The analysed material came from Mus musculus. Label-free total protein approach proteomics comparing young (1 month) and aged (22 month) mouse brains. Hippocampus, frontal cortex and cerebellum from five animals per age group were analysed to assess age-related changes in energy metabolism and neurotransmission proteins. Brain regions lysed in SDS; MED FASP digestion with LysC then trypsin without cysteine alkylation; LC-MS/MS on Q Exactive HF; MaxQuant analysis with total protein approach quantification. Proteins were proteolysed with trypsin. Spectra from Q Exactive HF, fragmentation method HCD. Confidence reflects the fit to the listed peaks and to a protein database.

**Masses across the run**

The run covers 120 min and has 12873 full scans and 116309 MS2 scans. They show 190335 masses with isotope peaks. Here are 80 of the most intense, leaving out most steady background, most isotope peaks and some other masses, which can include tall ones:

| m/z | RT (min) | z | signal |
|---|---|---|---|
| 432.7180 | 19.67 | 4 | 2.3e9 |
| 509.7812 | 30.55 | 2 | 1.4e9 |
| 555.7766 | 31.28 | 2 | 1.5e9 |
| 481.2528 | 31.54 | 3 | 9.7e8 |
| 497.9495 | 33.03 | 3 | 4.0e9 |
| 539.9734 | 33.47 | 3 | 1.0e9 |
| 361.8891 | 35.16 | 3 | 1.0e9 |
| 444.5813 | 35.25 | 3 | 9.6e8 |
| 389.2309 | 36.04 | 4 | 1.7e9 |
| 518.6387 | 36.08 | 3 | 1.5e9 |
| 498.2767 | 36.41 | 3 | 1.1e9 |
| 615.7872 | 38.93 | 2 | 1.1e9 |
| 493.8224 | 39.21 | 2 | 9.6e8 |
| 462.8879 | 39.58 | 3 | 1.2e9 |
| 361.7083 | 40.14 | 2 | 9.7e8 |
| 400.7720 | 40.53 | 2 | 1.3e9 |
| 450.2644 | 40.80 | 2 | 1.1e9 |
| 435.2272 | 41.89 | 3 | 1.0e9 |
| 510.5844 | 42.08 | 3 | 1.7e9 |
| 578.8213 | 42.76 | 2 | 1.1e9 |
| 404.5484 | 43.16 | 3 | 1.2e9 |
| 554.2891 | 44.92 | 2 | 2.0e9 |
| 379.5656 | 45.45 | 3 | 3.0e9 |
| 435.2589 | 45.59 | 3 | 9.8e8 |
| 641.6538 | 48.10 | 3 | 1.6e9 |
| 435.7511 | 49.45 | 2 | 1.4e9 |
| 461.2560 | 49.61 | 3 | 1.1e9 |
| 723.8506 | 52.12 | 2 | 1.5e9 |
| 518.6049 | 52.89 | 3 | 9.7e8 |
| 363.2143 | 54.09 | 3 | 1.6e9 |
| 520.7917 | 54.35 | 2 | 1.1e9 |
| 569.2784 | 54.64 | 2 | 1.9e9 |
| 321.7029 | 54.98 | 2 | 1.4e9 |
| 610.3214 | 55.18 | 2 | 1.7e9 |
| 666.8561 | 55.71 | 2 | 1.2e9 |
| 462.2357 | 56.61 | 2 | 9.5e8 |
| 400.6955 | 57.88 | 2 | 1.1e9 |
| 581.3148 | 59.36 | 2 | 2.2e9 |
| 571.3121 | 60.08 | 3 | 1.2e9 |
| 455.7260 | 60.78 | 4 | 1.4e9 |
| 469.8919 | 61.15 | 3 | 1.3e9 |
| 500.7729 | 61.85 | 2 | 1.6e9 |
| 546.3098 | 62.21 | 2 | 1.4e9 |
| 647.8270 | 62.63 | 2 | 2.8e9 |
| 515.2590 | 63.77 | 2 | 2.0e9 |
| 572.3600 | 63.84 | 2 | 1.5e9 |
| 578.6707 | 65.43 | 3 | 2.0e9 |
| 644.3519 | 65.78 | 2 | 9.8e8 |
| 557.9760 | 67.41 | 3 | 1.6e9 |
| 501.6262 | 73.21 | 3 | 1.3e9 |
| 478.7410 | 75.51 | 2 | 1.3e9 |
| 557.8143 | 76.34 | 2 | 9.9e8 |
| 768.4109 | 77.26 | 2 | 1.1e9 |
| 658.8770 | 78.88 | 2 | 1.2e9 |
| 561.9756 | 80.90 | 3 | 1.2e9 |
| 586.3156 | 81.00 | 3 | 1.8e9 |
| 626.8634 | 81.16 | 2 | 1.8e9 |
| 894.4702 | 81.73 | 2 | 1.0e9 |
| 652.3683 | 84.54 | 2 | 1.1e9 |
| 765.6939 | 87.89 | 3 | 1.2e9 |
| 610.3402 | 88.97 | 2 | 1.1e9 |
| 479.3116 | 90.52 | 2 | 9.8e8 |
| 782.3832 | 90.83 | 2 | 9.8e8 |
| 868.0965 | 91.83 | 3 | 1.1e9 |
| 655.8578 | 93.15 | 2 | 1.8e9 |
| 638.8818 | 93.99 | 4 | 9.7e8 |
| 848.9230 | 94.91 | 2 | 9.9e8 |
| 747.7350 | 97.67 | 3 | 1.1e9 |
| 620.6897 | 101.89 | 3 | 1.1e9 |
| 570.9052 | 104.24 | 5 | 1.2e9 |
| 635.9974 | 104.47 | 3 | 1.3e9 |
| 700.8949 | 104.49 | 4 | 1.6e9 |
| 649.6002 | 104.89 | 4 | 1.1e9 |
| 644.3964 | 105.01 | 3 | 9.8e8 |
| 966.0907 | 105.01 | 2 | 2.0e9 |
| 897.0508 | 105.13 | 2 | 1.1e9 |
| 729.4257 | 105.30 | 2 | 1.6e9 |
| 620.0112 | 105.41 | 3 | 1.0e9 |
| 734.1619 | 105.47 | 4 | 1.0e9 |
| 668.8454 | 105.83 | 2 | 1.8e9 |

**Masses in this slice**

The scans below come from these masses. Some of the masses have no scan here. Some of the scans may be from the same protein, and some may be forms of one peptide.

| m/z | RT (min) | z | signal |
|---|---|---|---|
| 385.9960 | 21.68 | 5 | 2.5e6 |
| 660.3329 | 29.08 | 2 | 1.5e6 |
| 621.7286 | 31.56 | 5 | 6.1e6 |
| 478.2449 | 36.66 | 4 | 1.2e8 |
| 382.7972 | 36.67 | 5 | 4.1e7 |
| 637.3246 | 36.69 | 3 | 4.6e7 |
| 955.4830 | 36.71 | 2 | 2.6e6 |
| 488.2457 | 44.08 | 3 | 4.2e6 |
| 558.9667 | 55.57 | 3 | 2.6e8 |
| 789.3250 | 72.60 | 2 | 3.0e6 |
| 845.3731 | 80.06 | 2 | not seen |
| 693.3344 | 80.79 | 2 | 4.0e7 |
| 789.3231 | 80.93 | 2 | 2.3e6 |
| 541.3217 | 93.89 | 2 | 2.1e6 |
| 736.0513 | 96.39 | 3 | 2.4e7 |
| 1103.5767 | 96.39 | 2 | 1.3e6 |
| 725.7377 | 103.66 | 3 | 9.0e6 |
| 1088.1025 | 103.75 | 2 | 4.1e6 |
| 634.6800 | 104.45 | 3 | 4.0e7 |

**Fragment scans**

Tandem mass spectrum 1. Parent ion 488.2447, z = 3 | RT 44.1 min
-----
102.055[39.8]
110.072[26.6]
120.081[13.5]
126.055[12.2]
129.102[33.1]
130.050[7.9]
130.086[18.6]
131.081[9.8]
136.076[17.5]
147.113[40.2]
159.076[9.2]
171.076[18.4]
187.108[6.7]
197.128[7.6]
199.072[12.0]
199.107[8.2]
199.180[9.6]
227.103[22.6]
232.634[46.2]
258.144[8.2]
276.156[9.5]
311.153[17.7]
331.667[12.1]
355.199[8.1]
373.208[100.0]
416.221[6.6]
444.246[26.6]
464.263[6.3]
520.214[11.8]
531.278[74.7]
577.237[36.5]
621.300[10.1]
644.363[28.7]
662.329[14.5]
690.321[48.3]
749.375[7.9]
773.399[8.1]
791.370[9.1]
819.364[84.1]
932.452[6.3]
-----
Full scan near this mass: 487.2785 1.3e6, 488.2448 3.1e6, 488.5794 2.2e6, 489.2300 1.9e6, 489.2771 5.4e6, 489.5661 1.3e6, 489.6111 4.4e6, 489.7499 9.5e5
Candidate: ESPS[Dehydrated]HGLELSAPEK [25%]; ES[Dehydrated]PSHGLELSAPEK [25%]; E[Dehydrated]SPSHGLELSAPEK [20%]; ESPSHGLE[Dehydrated]LSAPEK [15%]
The peaks do not settle the modification site.
Ion assignments for the first candidate:
mz,ion
147.113,y1
276.156,y2
373.208,y3
187.108,y3²⁺
444.246,y4
531.278,y5
644.363,y6
773.399,y7
416.221,y12³⁺
520.214,b5
577.237,b6
690.321,b7
819.364,b8
932.452,b9
129.102,y1-H2O
130.086,y1-NH3
258.144,y2-H2O
355.199,y3-H2O
199.072,b2-H2O
102.055,a1
662.329,a7
791.370,a8
131.081,internal SA-CO
159.076,internal SA
199.107,internal PE-CO
227.103,internal PE
110.072,imm(H)

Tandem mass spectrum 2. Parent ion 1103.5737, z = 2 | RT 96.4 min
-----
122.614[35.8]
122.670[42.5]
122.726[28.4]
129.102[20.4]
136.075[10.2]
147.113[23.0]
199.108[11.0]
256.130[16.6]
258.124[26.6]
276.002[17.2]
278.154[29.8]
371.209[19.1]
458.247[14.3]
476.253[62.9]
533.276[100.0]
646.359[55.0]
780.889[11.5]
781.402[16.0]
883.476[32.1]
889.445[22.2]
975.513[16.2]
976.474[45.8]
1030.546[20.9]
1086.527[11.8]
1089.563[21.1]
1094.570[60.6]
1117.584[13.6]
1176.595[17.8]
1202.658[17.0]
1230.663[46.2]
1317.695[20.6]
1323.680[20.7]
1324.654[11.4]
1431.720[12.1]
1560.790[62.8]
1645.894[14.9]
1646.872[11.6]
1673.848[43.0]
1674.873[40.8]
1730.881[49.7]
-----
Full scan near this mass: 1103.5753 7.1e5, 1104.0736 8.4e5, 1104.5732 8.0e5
Candidate: WAILQRDFSISGGELGPTMK [99%]
Ion assignments:
mz,ion
147.113,y1
278.154,y2
476.253,y4
533.276,y5
646.359,y6
889.445,y9
976.474,y10
1089.563,y11
1176.595,y12
258.124,b2
371.209,b3
883.476,b7
1030.546,b8
1117.584,b9
1230.663,b10
1317.695,b11
1560.790,b14
780.889,b14²⁺
1673.848,b15
1730.881,b16
129.102,y1-H2O
458.247,y4-H2O
1094.570,precursor-H2O²⁺
199.108,internal PT
256.130,internal GPT

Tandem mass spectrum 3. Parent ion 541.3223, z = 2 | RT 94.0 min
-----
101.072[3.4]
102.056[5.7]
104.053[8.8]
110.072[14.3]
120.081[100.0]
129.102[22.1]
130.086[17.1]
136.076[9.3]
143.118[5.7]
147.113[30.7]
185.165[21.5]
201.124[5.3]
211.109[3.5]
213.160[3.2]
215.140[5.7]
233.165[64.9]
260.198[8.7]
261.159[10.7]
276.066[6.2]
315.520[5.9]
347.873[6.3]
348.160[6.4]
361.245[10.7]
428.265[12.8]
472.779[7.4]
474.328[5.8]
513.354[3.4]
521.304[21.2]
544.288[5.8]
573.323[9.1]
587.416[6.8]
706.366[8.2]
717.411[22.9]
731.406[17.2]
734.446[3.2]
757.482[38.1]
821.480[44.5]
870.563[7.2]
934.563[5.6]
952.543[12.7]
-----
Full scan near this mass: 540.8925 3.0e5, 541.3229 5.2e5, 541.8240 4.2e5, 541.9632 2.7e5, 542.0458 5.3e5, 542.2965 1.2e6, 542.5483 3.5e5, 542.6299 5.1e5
Candidate: FLSM[Oxidation]LLTLK [99%]
Ion assignments:
mz,ion
147.113,y1
260.198,y2
361.245,y3
474.328,y4
587.416,y5
734.446,y6
821.480,y7
934.563,y8
261.159,b2
129.102,y1-H2O
130.086,y1-NH3
757.482,y7-CH4SO
870.563,y8-CH4SO
233.165,a2
201.124,internal LS
215.140,internal LT
348.160,internal LSM[Oxidation]
104.053,imm(M)
120.081,imm(F)

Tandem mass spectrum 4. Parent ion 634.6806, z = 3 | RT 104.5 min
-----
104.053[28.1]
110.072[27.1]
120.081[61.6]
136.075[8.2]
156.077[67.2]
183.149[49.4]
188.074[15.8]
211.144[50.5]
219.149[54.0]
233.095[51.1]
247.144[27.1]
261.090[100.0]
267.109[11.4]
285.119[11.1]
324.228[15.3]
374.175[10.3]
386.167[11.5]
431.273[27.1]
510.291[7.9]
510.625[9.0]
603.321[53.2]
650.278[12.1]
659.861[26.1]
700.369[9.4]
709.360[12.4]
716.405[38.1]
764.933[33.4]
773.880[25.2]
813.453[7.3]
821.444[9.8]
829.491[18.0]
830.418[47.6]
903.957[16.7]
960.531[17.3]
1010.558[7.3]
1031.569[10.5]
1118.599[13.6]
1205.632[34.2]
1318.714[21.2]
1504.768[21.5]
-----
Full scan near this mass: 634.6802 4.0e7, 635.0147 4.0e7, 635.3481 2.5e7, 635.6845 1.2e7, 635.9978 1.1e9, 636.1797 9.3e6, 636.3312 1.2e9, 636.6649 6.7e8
Candidate: MELPIISSAMLIGDQRK [99%]
Ion assignments:
mz,ion
431.273,y3
603.321,y5
716.405,y6
829.491,y7
960.531,y8
1031.569,y9
1118.599,y10
1205.632,y11
1318.714,y12
659.861,y12²⁺
764.933,y14²⁺
510.291,y14³⁺
261.090,b2
374.175,b3
233.095,a2
183.149,internal LP-CO
211.144,internal LP
324.228,internal LPI
104.053,imm(M)
510.625,y14³⁺ 13C

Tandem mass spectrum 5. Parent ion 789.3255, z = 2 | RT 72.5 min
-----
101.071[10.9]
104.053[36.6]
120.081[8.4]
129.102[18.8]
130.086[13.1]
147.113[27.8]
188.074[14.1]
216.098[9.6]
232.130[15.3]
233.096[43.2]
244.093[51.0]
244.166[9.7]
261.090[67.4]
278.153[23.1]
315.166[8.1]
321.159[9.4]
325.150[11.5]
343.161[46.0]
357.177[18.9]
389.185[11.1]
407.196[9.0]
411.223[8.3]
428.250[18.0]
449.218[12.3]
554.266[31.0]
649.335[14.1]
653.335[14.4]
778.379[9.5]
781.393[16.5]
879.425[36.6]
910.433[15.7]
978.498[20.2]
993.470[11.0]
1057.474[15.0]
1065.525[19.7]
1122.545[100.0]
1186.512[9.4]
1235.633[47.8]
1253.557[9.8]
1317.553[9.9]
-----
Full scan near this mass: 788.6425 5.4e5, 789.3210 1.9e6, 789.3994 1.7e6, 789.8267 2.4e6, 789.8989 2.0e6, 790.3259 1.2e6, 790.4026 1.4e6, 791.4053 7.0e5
Candidate: MEMEM[Oxidation]EQVFEMK [99%]
Ion assignments:
mz,ion
147.113,y1
278.153,y2
407.196,y3
554.266,y4
653.335,y5
781.393,y6
910.433,y7
1057.474,y8
1186.512,y9
1317.553,y10
261.090,b2
129.102,y1-H2O
130.086,y1-NH3
389.185,y3-H2O
993.470,y8-CH4SO
1253.557,y10-CH4SO
233.096,a2
357.177,internal EQV
101.071,imm(Q)
104.053,imm(M)
120.081,imm(F)

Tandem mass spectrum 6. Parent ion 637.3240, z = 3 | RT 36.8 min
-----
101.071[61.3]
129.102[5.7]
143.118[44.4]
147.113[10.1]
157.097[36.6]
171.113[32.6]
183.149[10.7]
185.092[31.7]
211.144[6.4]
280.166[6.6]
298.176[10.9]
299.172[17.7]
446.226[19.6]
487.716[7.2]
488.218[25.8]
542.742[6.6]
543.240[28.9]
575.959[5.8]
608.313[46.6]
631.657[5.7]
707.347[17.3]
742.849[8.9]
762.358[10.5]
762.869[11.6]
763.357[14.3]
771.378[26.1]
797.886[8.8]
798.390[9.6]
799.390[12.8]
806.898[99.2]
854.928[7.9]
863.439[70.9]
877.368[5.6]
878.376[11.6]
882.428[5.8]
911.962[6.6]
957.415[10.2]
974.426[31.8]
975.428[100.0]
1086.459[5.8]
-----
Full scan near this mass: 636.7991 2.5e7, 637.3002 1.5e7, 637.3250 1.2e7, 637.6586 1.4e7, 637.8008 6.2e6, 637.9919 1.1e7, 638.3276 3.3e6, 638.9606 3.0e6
Candidate: SPLAQMEEERREHVAK [90%]
Ion assignments:
mz,ion
147.113,y1
707.347,y11²⁺
771.378,y12²⁺
806.898,y13²⁺
863.439,y14²⁺
575.959,y14³⁺
911.962,y15²⁺
608.313,y15³⁺
185.092,b2
298.176,b3
882.428,b15²⁺
129.102,y1-H2O
762.869,y12-NH3²⁺
797.886,y13-H2O²⁺
798.390,y13-NH3²⁺
854.928,y14-NH3²⁺
280.166,b3-H2O
157.097,a2
143.118,internal VA-CO
171.113,internal VA
183.149,internal PL-CO
211.144,internal PL
101.071,imm(Q)

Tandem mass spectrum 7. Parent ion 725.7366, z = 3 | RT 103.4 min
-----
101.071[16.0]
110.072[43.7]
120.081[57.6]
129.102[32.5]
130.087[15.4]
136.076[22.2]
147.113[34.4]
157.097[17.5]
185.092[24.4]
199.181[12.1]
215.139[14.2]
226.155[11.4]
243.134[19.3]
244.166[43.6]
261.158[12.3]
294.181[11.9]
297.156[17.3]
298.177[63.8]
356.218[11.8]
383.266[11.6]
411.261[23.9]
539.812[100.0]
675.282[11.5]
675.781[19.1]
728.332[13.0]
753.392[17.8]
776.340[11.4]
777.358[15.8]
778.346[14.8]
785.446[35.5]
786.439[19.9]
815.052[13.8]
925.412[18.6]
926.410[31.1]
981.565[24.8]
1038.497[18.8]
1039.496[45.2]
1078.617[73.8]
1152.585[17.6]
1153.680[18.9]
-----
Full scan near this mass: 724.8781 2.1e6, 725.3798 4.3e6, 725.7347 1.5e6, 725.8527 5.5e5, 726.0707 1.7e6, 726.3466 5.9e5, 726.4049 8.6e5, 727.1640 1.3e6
Candidate: ELIITAGGENVPPVPIEEAVK [90%]
Ion assignments:
mz,ion
147.113,y1
785.446,y7
981.565,y9
1078.617,y10
539.812,y10²⁺
243.134,b2
356.218,b3
129.102,y1-H2O
130.087,y1-NH3
215.139,a2
294.181,internal VPP

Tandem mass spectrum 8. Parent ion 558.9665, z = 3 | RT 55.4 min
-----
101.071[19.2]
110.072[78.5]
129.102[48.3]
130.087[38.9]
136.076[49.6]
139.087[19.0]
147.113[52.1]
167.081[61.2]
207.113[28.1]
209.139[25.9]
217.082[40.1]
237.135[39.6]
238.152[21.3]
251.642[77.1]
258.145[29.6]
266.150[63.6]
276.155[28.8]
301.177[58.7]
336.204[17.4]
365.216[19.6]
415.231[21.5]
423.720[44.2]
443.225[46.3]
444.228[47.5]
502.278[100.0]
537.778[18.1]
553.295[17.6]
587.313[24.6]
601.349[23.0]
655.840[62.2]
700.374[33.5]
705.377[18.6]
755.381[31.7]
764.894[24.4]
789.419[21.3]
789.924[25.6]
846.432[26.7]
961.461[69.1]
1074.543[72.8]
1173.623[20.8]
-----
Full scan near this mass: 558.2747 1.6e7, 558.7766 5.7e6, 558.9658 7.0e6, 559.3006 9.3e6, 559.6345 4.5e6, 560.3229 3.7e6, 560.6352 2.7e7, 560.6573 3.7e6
Candidate: no reliable match

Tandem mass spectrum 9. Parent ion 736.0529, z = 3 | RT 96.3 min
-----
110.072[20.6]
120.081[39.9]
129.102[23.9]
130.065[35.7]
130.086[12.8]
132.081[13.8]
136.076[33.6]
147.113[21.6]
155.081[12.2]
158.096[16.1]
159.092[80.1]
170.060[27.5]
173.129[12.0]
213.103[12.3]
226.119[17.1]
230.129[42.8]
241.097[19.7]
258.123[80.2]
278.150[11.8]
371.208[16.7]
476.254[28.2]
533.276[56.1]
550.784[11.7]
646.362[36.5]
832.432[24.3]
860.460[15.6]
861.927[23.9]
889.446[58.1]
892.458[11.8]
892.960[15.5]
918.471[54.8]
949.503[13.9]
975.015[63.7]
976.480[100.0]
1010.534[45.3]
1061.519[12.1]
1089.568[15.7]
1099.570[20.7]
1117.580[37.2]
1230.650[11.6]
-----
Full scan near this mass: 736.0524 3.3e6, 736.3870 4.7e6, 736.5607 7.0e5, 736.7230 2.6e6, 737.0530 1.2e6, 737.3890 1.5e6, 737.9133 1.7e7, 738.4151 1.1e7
The same neutral mass as scan 2, in a different charge state and at about the same time. Shared peaks include scan 2's y1, y2, y4, y5, y6, y9, y10 and y11.
Candidate: WAILQRDFSISGGELGPTMK [99%]
Ion assignments:
mz,ion
147.113,y1
278.150,y2
476.254,y4
533.276,y5
646.362,y6
832.432,y8
889.446,y9
976.480,y10
1089.568,y11
861.927,y16²⁺
918.471,y17²⁺
975.015,y18²⁺
1010.534,y19²⁺
258.123,b2
371.208,b3
1117.580,b9
1230.650,b10
129.102,y1-H2O
130.086,y1-NH3
1099.570,b9-H2O
550.784,b9-NH3²⁺
230.129,a2
155.081,internal GP
120.081,imm(F)
159.092,imm(W)

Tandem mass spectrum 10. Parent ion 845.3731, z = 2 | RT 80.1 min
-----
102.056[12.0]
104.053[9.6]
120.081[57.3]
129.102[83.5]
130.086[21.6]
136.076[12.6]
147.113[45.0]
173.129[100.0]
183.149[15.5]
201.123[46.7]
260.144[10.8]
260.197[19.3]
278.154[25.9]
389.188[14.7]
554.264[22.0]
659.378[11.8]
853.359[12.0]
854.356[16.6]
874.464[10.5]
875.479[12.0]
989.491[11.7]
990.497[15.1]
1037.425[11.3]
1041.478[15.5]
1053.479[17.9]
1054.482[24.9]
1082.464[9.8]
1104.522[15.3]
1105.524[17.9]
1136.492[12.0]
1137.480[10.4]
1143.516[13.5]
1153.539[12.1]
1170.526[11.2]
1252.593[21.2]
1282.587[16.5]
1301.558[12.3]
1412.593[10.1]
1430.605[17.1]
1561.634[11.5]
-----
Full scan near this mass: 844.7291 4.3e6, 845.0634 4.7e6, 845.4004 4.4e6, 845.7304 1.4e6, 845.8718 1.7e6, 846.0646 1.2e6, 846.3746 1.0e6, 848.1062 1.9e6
Compared with scan 5, this peptide measures about 112.10 Da heavier. The peaks in common include that scan's y1, y2 and y4.
Candidate: KMEMEMEQVFEMK [99%]
Ion assignments:
mz,ion
147.113,y1
278.154,y2
554.264,y4
1041.478,y8
1170.526,y9
1301.558,y10
1430.605,y11
1561.634,y12
260.144,b2
389.188,b3
1037.425,b8
1136.492,b9
1412.593,b11
129.102,y1-H2O
130.086,y1-NH3
102.056,imm(E)
104.053,imm(M)
120.081,imm(F)

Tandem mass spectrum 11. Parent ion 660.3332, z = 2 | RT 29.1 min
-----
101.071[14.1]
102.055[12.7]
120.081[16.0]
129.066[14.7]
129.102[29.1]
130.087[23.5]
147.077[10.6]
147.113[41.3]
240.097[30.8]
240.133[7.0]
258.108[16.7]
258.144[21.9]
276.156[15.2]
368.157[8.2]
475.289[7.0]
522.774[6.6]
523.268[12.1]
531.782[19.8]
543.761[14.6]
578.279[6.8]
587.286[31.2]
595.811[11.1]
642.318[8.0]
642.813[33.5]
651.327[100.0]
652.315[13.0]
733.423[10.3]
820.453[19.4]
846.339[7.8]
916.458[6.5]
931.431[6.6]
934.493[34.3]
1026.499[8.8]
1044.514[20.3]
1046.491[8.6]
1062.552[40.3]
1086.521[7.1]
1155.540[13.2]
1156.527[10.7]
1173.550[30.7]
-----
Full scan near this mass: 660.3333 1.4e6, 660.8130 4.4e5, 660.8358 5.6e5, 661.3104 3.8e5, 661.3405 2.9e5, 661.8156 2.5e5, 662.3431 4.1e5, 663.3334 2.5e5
Candidate: EQQNSSRTLEK [99%]
Ion assignments:
mz,ion
147.113,y1
276.156,y2
733.423,y6
820.453,y7
934.493,y8
1062.552,y9
531.782,y9²⁺
595.811,y10²⁺
258.108,b2
931.431,b8
1044.514,b9
1173.550,b10
587.286,b10²⁺
129.102,y1-H2O
130.087,y1-NH3
258.144,y2-H2O
522.774,y9-H2O²⁺
523.268,y9-NH3²⁺
240.097,b2-H2O
368.157,b3-H2O
1026.499,b9-H2O
1155.540,b10-H2O
1156.527,b10-NH3
578.279,b10-H2O²⁺
102.055,a1
651.327,precursor-H2O²⁺
101.071,imm(Q)

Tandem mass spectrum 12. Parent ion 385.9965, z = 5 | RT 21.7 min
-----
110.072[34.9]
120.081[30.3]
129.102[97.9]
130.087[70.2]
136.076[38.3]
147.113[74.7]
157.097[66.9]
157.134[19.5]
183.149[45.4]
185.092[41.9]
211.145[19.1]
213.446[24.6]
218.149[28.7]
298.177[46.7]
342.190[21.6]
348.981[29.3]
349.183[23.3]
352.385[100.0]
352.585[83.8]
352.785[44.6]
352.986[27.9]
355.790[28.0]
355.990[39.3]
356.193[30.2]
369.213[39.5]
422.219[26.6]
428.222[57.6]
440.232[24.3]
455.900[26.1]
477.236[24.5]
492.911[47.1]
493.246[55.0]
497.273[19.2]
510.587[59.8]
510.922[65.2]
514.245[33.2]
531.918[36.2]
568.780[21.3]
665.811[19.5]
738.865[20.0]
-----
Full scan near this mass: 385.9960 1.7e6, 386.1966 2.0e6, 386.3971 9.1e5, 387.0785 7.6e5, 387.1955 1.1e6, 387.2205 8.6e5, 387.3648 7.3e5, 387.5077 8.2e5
Against scan 6, the neutral mass is about 16.00 Da heavier. Shared peaks include scan 6's b2, b3 and y1.
Candidate: SPLAQM[Oxidation]EEERREHVAK [99%]
Ion assignments:
mz,ion
147.113,y1
218.149,y2
342.190,y8³⁺
428.222,y10³⁺
477.236,y11³⁺
185.092,b2
298.177,b3
369.213,b4
497.273,b5
129.102,y1-H2O
130.087,y1-NH3
157.097,a2
110.072,imm(H)

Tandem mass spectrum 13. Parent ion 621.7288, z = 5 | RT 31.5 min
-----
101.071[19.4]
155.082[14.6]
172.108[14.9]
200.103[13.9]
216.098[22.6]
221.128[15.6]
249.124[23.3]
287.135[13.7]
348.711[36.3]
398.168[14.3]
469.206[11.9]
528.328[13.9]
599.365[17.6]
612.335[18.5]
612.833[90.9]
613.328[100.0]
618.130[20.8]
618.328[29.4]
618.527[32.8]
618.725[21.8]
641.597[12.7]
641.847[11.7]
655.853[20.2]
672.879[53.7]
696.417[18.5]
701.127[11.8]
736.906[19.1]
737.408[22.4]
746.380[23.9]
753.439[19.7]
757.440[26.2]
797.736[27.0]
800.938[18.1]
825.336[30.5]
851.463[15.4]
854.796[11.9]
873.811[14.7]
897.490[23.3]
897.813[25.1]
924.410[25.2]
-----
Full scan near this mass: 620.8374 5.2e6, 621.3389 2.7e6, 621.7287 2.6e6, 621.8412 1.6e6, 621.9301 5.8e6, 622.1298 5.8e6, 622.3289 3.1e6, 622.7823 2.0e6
Candidate: unidentified

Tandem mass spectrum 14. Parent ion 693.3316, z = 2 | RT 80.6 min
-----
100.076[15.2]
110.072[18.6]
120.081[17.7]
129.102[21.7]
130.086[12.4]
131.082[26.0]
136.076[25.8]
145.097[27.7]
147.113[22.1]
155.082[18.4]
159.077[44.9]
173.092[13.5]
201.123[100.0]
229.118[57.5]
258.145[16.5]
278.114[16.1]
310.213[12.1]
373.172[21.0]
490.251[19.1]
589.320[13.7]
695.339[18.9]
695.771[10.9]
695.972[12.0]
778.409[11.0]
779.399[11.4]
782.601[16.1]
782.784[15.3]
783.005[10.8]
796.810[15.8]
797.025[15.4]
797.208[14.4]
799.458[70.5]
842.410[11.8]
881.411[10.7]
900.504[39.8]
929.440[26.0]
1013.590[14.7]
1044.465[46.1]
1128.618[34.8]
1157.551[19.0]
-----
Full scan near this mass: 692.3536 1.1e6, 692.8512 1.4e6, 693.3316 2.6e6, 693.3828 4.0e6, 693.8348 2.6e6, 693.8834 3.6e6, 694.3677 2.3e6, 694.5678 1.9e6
Candidate: DIIDSFYQEQK [99%]
Ion assignments:
mz,ion
147.113,y1
695.339,y5
842.410,y6
929.440,y7
1044.465,y8
1157.551,y9
229.118,b2
129.102,y1-H2O
130.086,y1-NH3
258.145,y2-NH3
201.123,a2
120.081,imm(F)
136.076,imm(Y)
Likely co-fragmented peptide: SAVDLTPIVVEDK/2 at m/z 693.38, with b2 159.077, b4 373.172, y4 490.251, y5 589.320, y7 799.458, y8 900.504, y9 1013.590, y10 1128.618

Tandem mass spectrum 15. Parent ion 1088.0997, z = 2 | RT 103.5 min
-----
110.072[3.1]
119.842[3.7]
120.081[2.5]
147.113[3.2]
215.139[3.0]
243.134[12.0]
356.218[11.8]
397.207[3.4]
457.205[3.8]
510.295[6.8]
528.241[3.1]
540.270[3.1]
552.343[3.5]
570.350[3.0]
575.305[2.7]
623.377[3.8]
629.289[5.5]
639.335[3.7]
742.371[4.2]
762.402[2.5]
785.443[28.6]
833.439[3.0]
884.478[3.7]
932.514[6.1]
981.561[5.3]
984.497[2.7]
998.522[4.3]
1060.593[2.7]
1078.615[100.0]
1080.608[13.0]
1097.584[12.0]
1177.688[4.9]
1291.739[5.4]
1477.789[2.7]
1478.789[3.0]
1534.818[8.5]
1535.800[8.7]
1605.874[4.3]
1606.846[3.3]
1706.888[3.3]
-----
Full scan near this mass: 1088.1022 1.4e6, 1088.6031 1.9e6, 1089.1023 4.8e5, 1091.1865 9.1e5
Same neutral mass as scan 7, at another charge and at about the same time. Shared peaks include scan 7's b2, b3, y1, y7, y9 and y10.
Candidate: ELIITAGGENVPPVPIEEAVK [99%]
Ion assignments:
mz,ion
147.113,y1
575.305,y5
785.443,y7
981.561,y9
1078.615,y10
1177.688,y11
1291.739,y12
1477.789,y14
1534.818,y15
1605.874,y16
1706.888,y17
243.134,b2
356.218,b3
570.350,b5
884.478,b9
998.522,b10
1097.584,b11
1060.593,y10-H2O
552.343,b5-H2O
623.377,b6-H2O
215.139,a2
540.270,internal PIEEA
639.335,internal PIEEAV
1478.789,y14 13C

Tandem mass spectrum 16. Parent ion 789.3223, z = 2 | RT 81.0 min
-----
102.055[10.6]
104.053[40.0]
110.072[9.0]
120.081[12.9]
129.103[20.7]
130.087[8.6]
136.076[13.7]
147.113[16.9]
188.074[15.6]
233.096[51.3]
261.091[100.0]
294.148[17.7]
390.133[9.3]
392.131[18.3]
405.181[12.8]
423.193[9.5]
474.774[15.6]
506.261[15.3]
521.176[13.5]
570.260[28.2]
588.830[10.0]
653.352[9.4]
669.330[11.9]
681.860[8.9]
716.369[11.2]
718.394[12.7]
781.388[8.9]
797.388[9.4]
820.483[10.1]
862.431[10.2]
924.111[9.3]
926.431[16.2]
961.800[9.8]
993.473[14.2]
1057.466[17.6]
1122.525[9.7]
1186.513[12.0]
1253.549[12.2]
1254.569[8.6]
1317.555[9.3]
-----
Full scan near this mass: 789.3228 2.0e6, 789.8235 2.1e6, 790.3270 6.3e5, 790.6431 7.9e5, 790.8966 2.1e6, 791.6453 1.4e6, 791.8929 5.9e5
Same precursor as scan 5, but 8 min later. A modification may sit on another residue here, which would move the fragments between the two sites. Shared peaks include that scan's b2, y1, y8, y9 and y10.
Candidate: MEMEMEQVFEM[Oxidation]K [99%]
Ion assignments:
mz,ion
147.113,y1
294.148,y2
423.193,y3
570.260,y4
669.330,y5
797.388,y6
926.431,y7
1057.466,y8
1186.513,y9
1317.555,y10
261.091,b2
392.131,b3
521.176,b4
129.103,y1-H2O
130.087,y1-NH3
405.181,y3-H2O
506.261,y4-CH4SO
862.431,y7-CH4SO
993.473,y8-CH4SO
1253.549,y10-CH4SO
233.096,a2
390.133,internal EME
102.055,imm(E)
104.053,imm(M)
120.081,imm(F)

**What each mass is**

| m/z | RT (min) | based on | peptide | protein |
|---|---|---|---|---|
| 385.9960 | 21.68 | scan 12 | SPLAQM[Oxidation]EEERREHVAK | Septin7 |
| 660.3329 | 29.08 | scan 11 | EQQNSSRTLEK | Septin7 |
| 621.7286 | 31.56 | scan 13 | no label | - |
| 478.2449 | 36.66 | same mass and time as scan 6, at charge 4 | SPLAQMEEERREHVAK | Septin7 |
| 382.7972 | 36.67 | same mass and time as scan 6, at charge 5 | SPLAQMEEERREHVAK | Septin7 |
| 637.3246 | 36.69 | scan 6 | SPLAQMEEERREHVAK | Septin7 |
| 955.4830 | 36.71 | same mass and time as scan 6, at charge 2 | SPLAQMEEERREHVAK | Septin7 |
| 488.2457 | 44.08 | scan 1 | ESPS[Dehydrated]HGLELSAPEK (site uncertain) | Acsbg1 |
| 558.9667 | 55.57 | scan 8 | no label | - |
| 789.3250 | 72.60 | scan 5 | MEMEM[Oxidation]EQVFEMK | Septin7 |
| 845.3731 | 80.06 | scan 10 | KMEMEMEQVFEMK | Septin7 |
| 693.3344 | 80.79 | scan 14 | DIIDSFYQEQK | Acsbg1 |
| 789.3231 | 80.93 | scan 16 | MEMEMEQVFEM[Oxidation]K | Septin7 |
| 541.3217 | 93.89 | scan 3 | FLSM[Oxidation]LLTLK | Acsbg1 |
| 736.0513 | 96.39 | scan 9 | WAILQRDFSISGGELGPTMK | Acsbg1 |
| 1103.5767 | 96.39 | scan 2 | WAILQRDFSISGGELGPTMK | Acsbg1 |
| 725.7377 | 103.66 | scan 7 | ELIITAGGENVPPVPIEEAVK | Acsbg1 |
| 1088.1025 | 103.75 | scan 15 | ELIITAGGENVPPVPIEEAVK | Acsbg1 |
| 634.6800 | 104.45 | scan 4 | MELPIISSAMLIGDQRK | Acsbg1 |

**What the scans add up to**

- Scans 1, 2, 3, 4, 7, 9, 14 and 15: 6 peptides of Long-chain-fatty-acid--CoA ligase ACSBG1 (Acsbg1, Q99PU5). These scans cover residues 52-65, 565-611, 679-698 and 710-720 of its 721 residues.
- Scans 5, 6, 10, 11, 12 and 16: 4 peptides of Septin-7 (Septin7, O55131). These scans cover residues 333-348, 351-363 and 418-428 of its 436 residues.